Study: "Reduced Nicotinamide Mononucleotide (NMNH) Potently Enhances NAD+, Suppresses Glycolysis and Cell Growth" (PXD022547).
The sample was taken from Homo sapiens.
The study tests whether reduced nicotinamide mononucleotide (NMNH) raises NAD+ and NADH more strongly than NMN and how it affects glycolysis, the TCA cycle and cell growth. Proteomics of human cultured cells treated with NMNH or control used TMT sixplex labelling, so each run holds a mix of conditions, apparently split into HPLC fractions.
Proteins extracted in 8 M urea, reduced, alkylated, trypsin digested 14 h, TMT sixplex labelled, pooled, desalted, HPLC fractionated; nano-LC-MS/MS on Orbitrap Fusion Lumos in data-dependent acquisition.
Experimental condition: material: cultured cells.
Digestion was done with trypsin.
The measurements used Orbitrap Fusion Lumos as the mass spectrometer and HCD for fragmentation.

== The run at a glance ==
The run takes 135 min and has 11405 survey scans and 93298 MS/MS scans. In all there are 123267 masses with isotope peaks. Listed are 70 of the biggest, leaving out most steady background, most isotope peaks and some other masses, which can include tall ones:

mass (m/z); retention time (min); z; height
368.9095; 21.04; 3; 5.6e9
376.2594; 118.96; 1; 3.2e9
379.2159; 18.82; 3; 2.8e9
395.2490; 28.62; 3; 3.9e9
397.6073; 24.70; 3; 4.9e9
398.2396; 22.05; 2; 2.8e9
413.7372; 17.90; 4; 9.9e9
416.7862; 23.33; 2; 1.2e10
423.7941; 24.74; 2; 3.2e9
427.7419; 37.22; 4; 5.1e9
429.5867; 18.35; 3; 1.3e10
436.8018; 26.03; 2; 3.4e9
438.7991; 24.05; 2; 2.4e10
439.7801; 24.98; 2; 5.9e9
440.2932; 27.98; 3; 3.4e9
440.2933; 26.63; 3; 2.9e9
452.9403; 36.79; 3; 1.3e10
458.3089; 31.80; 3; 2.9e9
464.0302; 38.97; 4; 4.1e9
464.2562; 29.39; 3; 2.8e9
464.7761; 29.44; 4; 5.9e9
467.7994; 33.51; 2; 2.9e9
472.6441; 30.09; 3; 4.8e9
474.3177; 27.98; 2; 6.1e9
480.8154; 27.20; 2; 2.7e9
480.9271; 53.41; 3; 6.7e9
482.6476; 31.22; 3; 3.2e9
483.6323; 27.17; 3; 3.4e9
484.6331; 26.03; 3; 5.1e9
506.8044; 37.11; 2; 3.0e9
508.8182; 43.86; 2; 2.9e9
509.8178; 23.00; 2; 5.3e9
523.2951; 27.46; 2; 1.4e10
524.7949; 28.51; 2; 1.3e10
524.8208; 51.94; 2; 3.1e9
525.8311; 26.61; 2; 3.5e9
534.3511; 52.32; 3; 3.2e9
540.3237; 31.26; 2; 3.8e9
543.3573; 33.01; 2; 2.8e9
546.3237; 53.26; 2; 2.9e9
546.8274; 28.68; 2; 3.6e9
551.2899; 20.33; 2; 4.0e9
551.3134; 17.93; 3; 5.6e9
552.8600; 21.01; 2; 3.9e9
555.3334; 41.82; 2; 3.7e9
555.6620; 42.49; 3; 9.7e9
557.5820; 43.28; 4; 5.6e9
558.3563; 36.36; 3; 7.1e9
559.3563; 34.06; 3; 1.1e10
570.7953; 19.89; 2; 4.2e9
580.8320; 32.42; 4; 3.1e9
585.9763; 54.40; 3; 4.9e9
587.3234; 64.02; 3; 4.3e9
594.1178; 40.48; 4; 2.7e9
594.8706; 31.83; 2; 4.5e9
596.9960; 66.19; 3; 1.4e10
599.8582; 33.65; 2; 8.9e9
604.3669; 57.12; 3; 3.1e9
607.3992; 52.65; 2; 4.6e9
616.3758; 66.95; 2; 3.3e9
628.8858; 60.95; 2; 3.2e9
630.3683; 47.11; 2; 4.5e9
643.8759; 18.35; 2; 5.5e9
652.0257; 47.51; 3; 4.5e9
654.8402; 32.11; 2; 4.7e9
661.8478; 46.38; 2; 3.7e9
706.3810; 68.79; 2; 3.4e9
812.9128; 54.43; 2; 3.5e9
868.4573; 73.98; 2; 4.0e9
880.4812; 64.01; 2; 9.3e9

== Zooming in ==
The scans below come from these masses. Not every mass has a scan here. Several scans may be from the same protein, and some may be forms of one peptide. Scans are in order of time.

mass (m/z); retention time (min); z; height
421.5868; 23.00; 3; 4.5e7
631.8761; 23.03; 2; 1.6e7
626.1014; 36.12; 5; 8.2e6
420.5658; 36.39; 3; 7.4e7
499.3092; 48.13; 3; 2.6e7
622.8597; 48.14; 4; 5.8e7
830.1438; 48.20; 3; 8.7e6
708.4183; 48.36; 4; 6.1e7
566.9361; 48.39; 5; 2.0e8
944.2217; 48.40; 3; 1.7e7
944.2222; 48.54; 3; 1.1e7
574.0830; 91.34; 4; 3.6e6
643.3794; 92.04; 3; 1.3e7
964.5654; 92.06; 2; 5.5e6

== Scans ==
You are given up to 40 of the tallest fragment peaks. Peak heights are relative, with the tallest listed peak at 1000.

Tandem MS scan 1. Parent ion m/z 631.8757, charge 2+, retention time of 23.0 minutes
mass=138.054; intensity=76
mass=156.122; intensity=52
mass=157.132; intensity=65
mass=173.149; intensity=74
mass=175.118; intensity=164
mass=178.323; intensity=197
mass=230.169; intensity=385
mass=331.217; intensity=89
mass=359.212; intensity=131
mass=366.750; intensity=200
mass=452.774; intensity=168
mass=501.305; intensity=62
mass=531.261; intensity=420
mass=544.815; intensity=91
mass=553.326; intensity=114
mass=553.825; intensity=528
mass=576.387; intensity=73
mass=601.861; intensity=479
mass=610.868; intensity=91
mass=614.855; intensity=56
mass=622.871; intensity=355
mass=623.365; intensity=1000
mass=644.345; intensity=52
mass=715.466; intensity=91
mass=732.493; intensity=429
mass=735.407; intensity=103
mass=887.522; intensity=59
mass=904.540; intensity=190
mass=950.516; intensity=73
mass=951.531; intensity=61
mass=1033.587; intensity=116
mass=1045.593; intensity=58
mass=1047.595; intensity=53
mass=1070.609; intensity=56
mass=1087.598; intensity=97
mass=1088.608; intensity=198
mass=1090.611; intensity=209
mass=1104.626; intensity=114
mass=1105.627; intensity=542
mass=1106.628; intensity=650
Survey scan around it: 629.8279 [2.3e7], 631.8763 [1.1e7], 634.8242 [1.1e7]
First choice: [TMT6plex]-EGDLK[TMT6plex]SR (confidence 90%)
From: LRP chaperone MESD (MESD, Q14696)
Fragment ions:
175.12  y(1)
732.49  y(4)
366.75  y(4)++
904.54  y(6)
452.77  y(6)++
359.21  b(1)
531.26  b(3)
644.35  b(4)
501.31  b(5)++
544.82  b(6)++
715.47  y(4)-NH3
887.52  y(6)-NH3
331.22  a(1)
622.87  parent-H2O++
623.37  parent-NH3++
230.17  cleaved tag

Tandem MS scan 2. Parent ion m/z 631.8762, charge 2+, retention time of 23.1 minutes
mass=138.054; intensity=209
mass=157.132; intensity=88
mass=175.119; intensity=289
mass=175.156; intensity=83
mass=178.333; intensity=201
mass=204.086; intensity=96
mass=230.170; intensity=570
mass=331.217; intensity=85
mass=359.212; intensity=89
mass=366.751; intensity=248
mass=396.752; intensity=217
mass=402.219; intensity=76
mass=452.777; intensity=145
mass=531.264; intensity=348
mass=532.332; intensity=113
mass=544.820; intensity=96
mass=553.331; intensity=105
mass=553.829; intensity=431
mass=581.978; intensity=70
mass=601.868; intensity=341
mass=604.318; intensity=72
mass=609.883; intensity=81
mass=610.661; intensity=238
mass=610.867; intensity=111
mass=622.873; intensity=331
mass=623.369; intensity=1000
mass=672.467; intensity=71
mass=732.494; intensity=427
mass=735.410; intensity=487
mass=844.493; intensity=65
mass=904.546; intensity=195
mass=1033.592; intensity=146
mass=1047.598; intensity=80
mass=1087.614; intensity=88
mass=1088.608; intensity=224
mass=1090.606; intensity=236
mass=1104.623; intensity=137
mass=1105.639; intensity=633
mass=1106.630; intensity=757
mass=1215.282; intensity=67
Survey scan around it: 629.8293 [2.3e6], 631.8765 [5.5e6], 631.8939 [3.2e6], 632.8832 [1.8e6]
First choice: [TMT6plex]-EGDLK[TMT6plex]SR (confidence 25%)
From: LRP chaperone MESD (MESD, Q14696), if the peptide is right
Fragment ions:
175.12  y(1)
732.49  y(4)
366.75  y(4)++
904.55  y(6)
452.78  y(6)++
359.21  b(1)
531.26  b(3)
544.82  b(6)++
331.22  a(1)
622.87  parent-H2O++
623.37  parent-NH3++
230.17  cleaved tag

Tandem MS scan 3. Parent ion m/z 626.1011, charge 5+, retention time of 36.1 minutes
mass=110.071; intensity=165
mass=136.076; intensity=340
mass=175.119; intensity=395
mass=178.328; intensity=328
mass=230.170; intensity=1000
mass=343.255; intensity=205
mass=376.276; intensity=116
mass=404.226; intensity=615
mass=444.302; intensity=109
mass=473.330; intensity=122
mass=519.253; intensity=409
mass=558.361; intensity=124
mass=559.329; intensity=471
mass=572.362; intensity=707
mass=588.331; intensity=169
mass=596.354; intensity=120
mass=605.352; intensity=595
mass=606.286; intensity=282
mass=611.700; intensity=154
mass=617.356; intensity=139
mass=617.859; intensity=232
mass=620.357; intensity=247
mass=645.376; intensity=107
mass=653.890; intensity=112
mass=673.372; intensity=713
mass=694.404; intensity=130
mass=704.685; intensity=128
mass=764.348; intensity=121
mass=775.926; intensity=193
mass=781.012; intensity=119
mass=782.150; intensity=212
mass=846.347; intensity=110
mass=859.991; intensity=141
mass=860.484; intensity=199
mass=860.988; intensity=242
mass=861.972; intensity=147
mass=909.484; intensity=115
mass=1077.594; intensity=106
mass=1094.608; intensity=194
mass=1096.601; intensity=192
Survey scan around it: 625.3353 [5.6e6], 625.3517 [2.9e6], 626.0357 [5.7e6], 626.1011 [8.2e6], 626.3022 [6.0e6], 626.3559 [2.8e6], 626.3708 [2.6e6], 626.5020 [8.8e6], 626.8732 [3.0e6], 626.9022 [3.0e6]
First choice: [TMT6plex]-LTDNIK[TMT6plex]YEDC[Carbamidomethyl]EDRHDGTSN[Deamidated]GTAR (confidence 99%)
From: Transcription factor AP-2-alpha (TFAP2A, P05549)
Fragment ions:
175.12  y(1)
404.23  y(4)
519.25  y(5)
606.29  y(6)
764.35  y(8)
781.01  y(18)+++
343.26  b(1)
444.30  b(2)
559.33  b(3)
673.37  b(4)
572.36  b(6)++
653.89  b(7)++
775.93  b(9)++
645.38  b(7)-NH3++
110.07  immonium H
136.08  immonium Y
230.17  cleaved tag

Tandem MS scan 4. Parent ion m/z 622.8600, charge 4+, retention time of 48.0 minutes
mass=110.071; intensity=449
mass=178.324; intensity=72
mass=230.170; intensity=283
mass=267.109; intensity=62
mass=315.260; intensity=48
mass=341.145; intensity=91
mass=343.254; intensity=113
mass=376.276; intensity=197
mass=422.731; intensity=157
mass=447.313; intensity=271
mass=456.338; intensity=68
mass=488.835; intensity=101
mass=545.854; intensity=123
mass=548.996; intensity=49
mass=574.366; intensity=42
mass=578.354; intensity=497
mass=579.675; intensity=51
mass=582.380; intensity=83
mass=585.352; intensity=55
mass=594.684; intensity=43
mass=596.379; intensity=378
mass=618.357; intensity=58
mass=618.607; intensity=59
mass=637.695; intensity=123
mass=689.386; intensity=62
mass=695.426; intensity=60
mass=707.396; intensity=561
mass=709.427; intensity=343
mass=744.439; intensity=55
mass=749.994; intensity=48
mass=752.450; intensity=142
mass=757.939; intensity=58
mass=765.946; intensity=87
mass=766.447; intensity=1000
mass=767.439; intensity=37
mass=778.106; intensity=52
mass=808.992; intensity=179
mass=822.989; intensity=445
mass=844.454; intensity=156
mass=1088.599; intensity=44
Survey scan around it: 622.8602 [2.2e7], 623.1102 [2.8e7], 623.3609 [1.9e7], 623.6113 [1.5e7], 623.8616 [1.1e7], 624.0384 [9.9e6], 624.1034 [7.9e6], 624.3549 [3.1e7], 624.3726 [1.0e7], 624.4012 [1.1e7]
First choice: [TMT6plex]-IIYK[TMT6plex]NTPENLHEMAK[TMT6plex] (confidence 99%)
From: Endoribonuclease LACTB2 (LACTB2, Q53H82)
Fragment ions:
376.28  y(1)
447.31  y(2)
578.35  y(3)
707.40  y(4)
844.45  y(5)
422.73  y(5)++
343.25  b(1)
456.34  b(2)
488.84  b(4)++
545.85  b(5)++
596.38  b(6)++
709.43  b(8)++
766.45  b(9)++
822.99  b(10)++
594.68  b(11)+++
637.70  b(12)+++
689.39  y(4)-H2O
757.94  b(9)-NH3++
315.26  a(1)
618.36  parent-H2O++++
618.61  parent-NH3++++
267.11  int. HE
341.15  int. PEN
110.07  immonium H
230.17  cleaved tag

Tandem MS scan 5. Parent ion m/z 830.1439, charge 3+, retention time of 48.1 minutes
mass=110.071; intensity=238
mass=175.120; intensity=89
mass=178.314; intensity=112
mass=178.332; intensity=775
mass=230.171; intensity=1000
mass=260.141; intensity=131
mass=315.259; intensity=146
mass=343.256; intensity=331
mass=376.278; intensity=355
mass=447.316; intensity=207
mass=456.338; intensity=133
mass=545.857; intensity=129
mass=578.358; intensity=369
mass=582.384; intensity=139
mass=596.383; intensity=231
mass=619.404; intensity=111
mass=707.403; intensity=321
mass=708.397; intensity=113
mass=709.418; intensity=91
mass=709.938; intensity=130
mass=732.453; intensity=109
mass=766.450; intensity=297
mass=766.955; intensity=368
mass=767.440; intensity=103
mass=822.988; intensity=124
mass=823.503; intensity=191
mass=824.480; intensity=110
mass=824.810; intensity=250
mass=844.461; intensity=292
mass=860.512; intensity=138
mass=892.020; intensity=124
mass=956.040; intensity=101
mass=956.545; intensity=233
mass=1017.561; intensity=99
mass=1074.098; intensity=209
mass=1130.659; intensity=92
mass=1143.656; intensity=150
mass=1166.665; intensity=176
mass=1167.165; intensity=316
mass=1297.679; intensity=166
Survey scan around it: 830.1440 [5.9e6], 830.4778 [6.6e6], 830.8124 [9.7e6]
The same neutral mass as scan 4, at another charge and at about the same time. Recurring here: that scan's b(8)++, b(9)++, b(10)++, y(1), y(2), y(3), y(4) and y(5).
First choice: [TMT6plex]-IIYK[TMT6plex]NTPENLHEMAK[TMT6plex] (confidence 99%)
From: Endoribonuclease LACTB2 (LACTB2, Q53H82)
Fragment ions:
376.28  y(1)
447.32  y(2)
578.36  y(3)
707.40  y(4)
844.46  y(5)
1297.68  y(9)
343.26  b(1)
456.34  b(2)
619.40  b(3)
545.86  b(5)++
596.38  b(6)++
709.42  b(8)++
766.45  b(9)++
822.99  b(10)++
956.04  b(12)++
315.26  a(1)
824.48  parent-NH3+++
110.07  immonium H
230.17  cleaved tag
766.96  b(9)++ isotope
824.81  parent-NH3+++ isotope

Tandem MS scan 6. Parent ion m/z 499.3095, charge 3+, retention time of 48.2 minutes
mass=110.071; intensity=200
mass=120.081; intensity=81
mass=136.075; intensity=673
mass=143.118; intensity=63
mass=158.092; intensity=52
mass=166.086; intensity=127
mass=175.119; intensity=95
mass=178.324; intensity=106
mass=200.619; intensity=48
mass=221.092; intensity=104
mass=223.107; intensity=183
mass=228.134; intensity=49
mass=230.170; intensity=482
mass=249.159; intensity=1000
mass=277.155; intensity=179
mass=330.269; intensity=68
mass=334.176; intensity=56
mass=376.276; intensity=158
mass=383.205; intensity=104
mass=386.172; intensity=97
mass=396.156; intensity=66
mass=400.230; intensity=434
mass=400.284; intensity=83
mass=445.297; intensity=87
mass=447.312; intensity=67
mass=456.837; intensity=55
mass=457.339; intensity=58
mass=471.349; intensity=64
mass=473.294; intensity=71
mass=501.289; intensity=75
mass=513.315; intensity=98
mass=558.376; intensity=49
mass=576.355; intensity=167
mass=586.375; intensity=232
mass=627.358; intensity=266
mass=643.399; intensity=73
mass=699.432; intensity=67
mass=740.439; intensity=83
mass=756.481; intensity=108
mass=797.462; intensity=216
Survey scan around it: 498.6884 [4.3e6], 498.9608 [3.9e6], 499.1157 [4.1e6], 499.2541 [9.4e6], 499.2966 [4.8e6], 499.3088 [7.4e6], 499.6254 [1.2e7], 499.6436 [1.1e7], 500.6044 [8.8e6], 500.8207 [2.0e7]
First choice: LDK[TMT6plex]IGLNLPAGR (confidence 98%)
From: Transcription factor AP-2-alpha (TFAP2A, P05549) (or a close relative)
Fragment ions:
175.12  y(1)
400.23  y(4)
200.62  y(4)++
513.32  y(5)
627.36  y(6)
740.44  y(7)
797.46  y(8)
586.38  b(3)
756.48  b(5)
158.09  y(1)-NH3
383.21  y(4)-NH3
558.38  a(3)
643.40  int. DK[TMT6plex]IG
230.17  cleaved tag

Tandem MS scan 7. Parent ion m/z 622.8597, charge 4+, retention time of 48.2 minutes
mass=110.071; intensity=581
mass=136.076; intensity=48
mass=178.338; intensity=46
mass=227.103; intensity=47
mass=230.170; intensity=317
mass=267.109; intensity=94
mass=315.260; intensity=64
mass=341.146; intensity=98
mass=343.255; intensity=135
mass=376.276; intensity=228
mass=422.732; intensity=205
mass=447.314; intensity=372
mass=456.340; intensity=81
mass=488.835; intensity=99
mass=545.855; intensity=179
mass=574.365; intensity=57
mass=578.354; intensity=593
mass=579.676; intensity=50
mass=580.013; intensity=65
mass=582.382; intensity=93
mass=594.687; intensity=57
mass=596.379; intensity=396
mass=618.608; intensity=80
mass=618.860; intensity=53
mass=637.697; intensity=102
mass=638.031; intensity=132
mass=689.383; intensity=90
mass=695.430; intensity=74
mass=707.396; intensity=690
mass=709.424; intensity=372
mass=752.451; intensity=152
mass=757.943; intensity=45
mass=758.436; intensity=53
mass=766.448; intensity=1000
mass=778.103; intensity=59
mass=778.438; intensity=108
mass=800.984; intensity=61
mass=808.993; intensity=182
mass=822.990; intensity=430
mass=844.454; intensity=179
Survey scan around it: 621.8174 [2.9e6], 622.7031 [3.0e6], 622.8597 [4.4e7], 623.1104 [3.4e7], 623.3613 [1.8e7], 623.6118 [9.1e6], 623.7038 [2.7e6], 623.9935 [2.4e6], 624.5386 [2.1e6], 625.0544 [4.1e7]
Same neutral mass as scan 5, at another charge and at about the same time. Recurring here: that scan's b(8)++, b(9)++, b(10)++, y(1), y(2), y(3), y(4) and y(5).
First choice: [TMT6plex]-IIYK[TMT6plex]NTPENLHEMAK[TMT6plex] (confidence 99%)
From: Endoribonuclease LACTB2 (LACTB2, Q53H82)
Fragment ions:
376.28  y(1)
447.31  y(2)
578.35  y(3)
707.40  y(4)
844.45  y(5)
422.73  y(5)++
343.26  b(1)
456.34  b(2)
488.84  b(4)++
545.86  b(5)++
596.38  b(6)++
709.42  b(8)++
766.45  b(9)++
822.99  b(10)++
594.69  b(11)+++
637.70  b(12)+++
689.38  y(4)-H2O
757.94  b(9)-NH3++
315.26  a(1)
618.61  parent-NH3++++
227.10  int. PE
267.11  int. HE
341.15  int. PEN
110.07  immonium H
136.08  immonium Y
230.17  cleaved tag
618.86  parent-NH3++++ isotope
638.03  b(12)+++ isotope

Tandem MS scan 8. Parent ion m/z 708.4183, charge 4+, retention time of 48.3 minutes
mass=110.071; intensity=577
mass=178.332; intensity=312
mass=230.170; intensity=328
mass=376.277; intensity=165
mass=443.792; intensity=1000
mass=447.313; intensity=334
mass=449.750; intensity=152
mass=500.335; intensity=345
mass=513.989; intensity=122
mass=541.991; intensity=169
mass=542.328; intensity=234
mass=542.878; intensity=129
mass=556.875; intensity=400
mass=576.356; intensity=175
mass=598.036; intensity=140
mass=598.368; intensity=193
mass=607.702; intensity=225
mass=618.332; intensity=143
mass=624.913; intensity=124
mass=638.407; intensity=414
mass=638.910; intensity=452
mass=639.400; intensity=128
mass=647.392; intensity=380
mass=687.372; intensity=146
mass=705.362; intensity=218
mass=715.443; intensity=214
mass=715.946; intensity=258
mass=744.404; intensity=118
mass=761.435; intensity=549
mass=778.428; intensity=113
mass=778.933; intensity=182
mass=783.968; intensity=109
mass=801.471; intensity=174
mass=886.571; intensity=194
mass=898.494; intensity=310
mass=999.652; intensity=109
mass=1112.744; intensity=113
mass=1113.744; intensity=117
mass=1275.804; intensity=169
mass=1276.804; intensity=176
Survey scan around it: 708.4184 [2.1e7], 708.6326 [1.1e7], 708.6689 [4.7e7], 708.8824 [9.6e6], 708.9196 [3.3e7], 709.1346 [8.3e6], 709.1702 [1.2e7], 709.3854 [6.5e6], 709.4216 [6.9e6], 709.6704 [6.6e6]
First choice: [TMT6plex]-IK[TMT6plex]ADIIYPGHGPVIHNAEAK[TMT6plex] (confidence 99%)
From: Endoribonuclease LACTB2 (LACTB2, Q53H82)
Fragment ions:
376.28  y(1)
447.31  y(2)
576.36  y(3)
647.39  y(4)
761.44  y(5)
898.49  y(6)
449.75  y(6)++
778.43  y(13)++
687.37  y(17)+++
886.57  b(4)
443.79  b(4)++
999.65  b(5)
500.34  b(5)++
1112.74  b(6)
556.88  b(6)++
1275.80  b(7)
638.41  b(7)++
715.44  b(9)++
783.97  b(10)++
541.99  b(11)+++
744.40  y(5)-NH3
110.07  immonium H
230.17  cleaved tag
542.33  b(11)+++ isotope
638.91  b(7)++ isotope
715.95  b(9)++ isotope
778.93  y(13)++ isotope
1113.74  b(6) isotope
1276.80  b(7) isotope

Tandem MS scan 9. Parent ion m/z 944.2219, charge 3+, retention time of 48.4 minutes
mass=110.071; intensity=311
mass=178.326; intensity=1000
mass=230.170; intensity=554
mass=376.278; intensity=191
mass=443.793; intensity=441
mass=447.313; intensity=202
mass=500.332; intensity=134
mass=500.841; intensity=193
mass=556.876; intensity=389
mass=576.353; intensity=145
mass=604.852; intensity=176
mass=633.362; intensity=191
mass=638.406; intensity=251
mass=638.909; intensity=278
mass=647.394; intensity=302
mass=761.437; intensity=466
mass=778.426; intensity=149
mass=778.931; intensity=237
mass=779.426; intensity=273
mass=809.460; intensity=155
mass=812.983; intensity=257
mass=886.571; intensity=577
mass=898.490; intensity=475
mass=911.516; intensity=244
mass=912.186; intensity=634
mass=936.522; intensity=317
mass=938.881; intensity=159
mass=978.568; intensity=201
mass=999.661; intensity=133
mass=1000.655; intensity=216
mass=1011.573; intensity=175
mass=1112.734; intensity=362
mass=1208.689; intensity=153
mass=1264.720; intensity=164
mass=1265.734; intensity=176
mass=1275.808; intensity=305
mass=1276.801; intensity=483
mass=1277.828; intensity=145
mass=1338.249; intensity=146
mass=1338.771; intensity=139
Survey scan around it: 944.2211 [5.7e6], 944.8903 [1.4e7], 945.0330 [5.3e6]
The same neutral mass as scan 8, at another charge and at about the same time. The peaks in common include that scan's b(7)++, y(1), y(2), y(3), y(4), y(5), y(6) and y(13)++.
First choice: [TMT6plex]-IK[TMT6plex]ADIIYPGHGPVIHNAEAK[TMT6plex] (confidence 99%)
From: Endoribonuclease LACTB2 (LACTB2, Q53H82)
Fragment ions:
376.28  y(1)
447.31  y(2)
576.35  y(3)
647.39  y(4)
761.44  y(5)
898.49  y(6)
1011.57  y(7)
1264.72  y(10)
778.43  y(13)++
886.57  b(4)
443.79  b(4)++
999.66  b(5)
500.33  b(5)++
1112.73  b(6)
556.88  b(6)++
1275.81  b(7)
638.41  b(7)++
110.07  immonium H
230.17  cleaved tag
638.91  b(7)++ isotope
778.93  y(13)++ isotope
779.43  y(13)++ 2nd isotope
1265.73  y(10) isotope

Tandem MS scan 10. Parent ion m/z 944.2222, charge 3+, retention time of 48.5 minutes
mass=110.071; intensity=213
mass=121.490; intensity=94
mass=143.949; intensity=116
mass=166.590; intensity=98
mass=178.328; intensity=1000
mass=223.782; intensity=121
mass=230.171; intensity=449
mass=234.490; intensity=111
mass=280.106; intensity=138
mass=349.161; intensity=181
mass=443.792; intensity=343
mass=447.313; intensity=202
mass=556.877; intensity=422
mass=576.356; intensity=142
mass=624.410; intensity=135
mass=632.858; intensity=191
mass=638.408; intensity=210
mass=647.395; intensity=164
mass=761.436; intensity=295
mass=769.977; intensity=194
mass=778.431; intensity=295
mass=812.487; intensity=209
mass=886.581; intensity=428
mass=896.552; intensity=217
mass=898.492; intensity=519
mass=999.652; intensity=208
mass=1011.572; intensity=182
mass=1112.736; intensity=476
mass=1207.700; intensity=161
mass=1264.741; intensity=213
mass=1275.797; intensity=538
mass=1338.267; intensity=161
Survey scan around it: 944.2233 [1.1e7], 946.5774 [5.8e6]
The same neutral mass as scan 8, in a different charge state and at about the same time. Shared peaks include scan 8's b(7), b(7)++, y(2), y(3), y(4), y(5), y(6) and y(13)++.
First choice: [TMT6plex]-IK[TMT6plex]ADIIYPGHGPVIHNAEAK[TMT6plex] (confidence 99%)
From: Endoribonuclease LACTB2 (LACTB2, Q53H82)
Fragment ions:
447.31  y(2)
576.36  y(3)
647.40  y(4)
761.44  y(5)
898.49  y(6)
1011.57  y(7)
1207.70  y(9)
1264.74  y(10)
632.86  y(10)++
778.43  y(13)++
886.58  b(4)
443.79  b(4)++
999.65  b(5)
1112.74  b(6)
556.88  b(6)++
1275.80  b(7)
638.41  b(7)++
812.49  b(11)++
349.16  int. PGHG
110.07  immonium H
230.17  cleaved tag

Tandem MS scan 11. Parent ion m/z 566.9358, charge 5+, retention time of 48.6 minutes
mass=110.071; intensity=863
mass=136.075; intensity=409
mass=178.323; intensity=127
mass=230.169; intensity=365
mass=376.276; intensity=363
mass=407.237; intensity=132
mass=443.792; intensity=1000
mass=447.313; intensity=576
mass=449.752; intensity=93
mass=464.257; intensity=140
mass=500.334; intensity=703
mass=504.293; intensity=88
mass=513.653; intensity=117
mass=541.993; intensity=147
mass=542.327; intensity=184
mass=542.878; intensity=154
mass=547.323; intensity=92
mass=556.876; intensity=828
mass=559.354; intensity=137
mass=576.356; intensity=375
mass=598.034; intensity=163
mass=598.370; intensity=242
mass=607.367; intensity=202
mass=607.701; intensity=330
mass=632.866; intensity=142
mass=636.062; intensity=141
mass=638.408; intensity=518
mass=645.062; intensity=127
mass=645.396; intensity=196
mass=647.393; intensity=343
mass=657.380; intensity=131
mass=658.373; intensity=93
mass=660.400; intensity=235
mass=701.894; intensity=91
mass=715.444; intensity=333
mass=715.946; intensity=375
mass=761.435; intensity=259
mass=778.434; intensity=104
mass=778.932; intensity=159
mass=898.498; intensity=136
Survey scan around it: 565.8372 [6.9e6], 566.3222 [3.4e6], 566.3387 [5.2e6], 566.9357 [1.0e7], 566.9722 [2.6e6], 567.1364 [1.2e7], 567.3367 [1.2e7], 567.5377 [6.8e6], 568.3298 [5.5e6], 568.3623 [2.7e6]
The same neutral mass as scan 9, in a different charge state and at about the same time. Shared peaks include scan 9's b(7)++, y(1), y(2), y(3), y(4), y(5), y(6) and y(13)++.
First choice: [TMT6plex]-IK[TMT6plex]ADIIYPGHGPVIHNAEAK[TMT6plex] (confidence 99%)
From: Endoribonuclease LACTB2 (LACTB2, Q53H82)
Fragment ions:
376.28  y(1)
447.31  y(2)
576.36  y(3)
647.39  y(4)
761.44  y(5)
898.50  y(6)
449.75  y(6)++
632.87  y(10)++
778.43  y(13)++
443.79  b(4)++
500.33  b(5)++
556.88  b(6)++
638.41  b(7)++
715.44  b(9)++
541.99  b(11)+++
607.37  b(13)+++
645.06  b(14)+++
110.07  immonium H
136.08  immonium Y
230.17  cleaved tag
542.33  b(11)+++ isotope
607.70  b(13)+++ isotope
645.40  b(14)+++ isotope
715.95  b(9)++ isotope
778.93  y(13)++ isotope

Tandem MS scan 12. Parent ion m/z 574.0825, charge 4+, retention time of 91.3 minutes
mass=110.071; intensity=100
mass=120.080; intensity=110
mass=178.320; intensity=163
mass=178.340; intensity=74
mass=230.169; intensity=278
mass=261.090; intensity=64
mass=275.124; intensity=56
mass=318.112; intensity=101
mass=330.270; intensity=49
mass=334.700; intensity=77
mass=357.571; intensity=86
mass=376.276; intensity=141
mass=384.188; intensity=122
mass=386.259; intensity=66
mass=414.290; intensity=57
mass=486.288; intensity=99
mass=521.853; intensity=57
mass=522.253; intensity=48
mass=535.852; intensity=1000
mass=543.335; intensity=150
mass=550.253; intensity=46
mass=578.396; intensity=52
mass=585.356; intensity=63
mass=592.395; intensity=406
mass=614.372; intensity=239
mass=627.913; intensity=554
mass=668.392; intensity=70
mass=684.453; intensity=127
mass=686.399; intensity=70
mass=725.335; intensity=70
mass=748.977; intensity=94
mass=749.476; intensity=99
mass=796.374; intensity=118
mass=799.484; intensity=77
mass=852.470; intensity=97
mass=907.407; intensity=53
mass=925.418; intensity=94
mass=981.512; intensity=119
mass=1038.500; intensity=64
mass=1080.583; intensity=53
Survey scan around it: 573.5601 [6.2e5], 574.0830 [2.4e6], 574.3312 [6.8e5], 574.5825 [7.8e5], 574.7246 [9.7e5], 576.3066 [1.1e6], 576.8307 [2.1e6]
First choice: [TMT6plex]-AANVTLLTSLVEGEAVHLAR (confidence 90%)
From: Transcription factor AP-2-alpha (TFAP2A, P05549) (or a close relative)
Fragment ions:
852.47  y(8)
981.51  y(9)
1080.58  y(10)
486.29  b(3)
585.36  b(4)
686.40  b(5)
799.48  b(6)
668.39  b(5)-H2O
110.07  immonium H
230.17  cleaved tag

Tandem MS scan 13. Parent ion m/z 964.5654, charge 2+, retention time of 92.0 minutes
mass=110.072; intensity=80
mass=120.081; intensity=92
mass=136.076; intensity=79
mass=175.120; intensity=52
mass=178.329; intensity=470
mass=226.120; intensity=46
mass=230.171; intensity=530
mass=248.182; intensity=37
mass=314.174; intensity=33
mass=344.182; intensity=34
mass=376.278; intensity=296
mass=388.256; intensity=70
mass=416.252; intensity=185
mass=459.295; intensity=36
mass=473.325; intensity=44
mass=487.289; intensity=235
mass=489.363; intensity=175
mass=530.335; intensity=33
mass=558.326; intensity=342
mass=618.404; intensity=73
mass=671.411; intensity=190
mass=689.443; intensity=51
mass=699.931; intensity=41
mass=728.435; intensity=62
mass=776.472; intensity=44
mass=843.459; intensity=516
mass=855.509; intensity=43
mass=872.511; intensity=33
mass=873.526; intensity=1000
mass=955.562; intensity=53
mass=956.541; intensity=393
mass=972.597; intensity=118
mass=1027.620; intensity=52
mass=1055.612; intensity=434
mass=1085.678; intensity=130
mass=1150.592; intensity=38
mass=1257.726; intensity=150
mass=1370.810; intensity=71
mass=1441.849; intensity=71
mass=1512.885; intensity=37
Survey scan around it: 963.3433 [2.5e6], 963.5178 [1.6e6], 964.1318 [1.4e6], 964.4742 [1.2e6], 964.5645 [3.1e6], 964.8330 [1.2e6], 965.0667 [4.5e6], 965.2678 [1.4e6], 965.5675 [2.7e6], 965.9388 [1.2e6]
First choice: [TMT6plex]-WAALGDLVPSAELK[TMT6plex] (confidence 99%)
From: TBC1 domain family member 2A (TBC1D2, Q9BYX2)
Fragment ions:
376.28  y(1)
489.36  y(2)
618.40  y(3)
689.44  y(4)
776.47  y(5)
873.53  y(6)
972.60  y(7)
1085.68  y(8)
1257.73  y(10)
1370.81  y(11)
1441.85  y(12)
1512.89  y(13)
416.25  b(1)
487.29  b(2)
558.33  b(3)
671.41  b(4)
728.44  b(5)
843.46  b(6)
956.54  b(7)
1055.61  b(8)
855.51  y(6)-H2O
388.26  a(1)
459.30  a(2)
530.34  a(3)
1027.62  a(8)
955.56  parent-H2O++
314.17  int. AEL
230.17  cleaved tag

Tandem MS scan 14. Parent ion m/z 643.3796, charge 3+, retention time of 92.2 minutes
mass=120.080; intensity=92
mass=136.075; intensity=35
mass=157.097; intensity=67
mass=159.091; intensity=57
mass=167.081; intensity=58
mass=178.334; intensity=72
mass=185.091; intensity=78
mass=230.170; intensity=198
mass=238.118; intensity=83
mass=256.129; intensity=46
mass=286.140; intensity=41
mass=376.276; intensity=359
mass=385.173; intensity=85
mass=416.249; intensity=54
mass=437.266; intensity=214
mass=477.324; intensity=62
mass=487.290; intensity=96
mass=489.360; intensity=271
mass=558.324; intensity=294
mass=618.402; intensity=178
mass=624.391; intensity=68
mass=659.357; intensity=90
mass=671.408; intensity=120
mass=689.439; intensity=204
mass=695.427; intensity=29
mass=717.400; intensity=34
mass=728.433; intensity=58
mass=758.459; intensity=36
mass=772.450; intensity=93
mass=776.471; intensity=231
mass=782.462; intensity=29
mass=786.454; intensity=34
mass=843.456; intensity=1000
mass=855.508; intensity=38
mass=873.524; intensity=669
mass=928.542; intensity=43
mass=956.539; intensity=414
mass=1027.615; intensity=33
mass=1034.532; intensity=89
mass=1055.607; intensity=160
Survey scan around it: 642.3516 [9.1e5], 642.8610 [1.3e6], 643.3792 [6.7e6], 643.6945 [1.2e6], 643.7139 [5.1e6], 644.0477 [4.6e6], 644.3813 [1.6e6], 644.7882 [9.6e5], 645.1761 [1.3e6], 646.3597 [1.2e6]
Same neutral mass as scan 13, at another charge and at about the same time. Recurring here: that scan's b(7), b(8), y(1), y(2), y(3), y(4), y(5) and y(6).
First choice: [TMT6plex]-WAALGDLVPSAELK[TMT6plex] (confidence 99%)
From: TBC1 domain family member 2A (TBC1D2, Q9BYX2)
Fragment ions:
376.28  y(1)
489.36  y(2)
618.40  y(3)
689.44  y(4)
776.47  y(5)
873.52  y(6)
437.27  y(6)++
416.25  b(1)
487.29  b(2)
558.32  b(3)
671.41  b(4)
728.43  b(5)
843.46  b(6)
956.54  b(7)
1055.61  b(8)
758.46  y(5)-H2O
855.51  y(6)-H2O
928.54  a(7)
1027.62  a(8)
157.10  int. PS-CO
167.08  int. PS-H2O
185.09  int. PS
238.12  int. PSA-H2O
256.13  int. PSA
286.14  int. LGD
385.17  int. PSAE
159.09  immonium W
230.17  cleaved tag

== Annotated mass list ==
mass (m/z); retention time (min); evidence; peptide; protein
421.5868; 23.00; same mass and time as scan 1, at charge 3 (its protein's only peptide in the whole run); [TMT6plex]-EGDLK[TMT6plex]SR; MESD (rests on one peptide)
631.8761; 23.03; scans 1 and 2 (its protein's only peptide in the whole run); [TMT6plex]-EGDLK[TMT6plex]SR; MESD (rests on one peptide)
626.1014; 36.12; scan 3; [TMT6plex]-LTDNIK[TMT6plex]YEDC[Carbamidomethyl]EDRHDGTSN[Deamidated]GTAR; TFAP2A
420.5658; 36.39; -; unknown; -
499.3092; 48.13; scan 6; LDK[TMT6plex]IGLNLPAGR; TFAP2A (or a close relative)
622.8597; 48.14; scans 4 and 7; [TMT6plex]-IIYK[TMT6plex]NTPENLHEMAK[TMT6plex]; LACTB2
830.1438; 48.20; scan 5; [TMT6plex]-IIYK[TMT6plex]NTPENLHEMAK[TMT6plex]; LACTB2
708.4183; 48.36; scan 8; [TMT6plex]-IK[TMT6plex]ADIIYPGHGPVIHNAEAK[TMT6plex]; LACTB2
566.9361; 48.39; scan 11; [TMT6plex]-IK[TMT6plex]ADIIYPGHGPVIHNAEAK[TMT6plex]; LACTB2
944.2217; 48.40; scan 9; [TMT6plex]-IK[TMT6plex]ADIIYPGHGPVIHNAEAK[TMT6plex]; LACTB2
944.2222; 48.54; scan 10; [TMT6plex]-IK[TMT6plex]ADIIYPGHGPVIHNAEAK[TMT6plex]; LACTB2
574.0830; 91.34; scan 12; [TMT6plex]-AANVTLLTSLVEGEAVHLAR; TFAP2A (or a close relative)
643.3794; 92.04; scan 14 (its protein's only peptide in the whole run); [TMT6plex]-WAALGDLVPSAELK[TMT6plex]; TBC1D2 (rests on one peptide)
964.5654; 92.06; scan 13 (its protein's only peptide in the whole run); [TMT6plex]-WAALGDLVPSAELK[TMT6plex]; TBC1D2 (rests on one peptide)

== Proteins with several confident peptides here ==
- Scans 3, 6 and 12: 3 peptides of Transcription factor AP-2-alpha (TFAP2A, P05549). These scans cover residues 5-27, 269-280 and 283-302 of its 437 residues. 2 of the peptides could also come from a close relative.
- Scans 4, 5, 7, 8, 9, 10 and 11: 2 peptides of Endoribonuclease LACTB2 (LACTB2, Q53H82). These scans cover residues 190-209 and 244-258 of its 288 residues.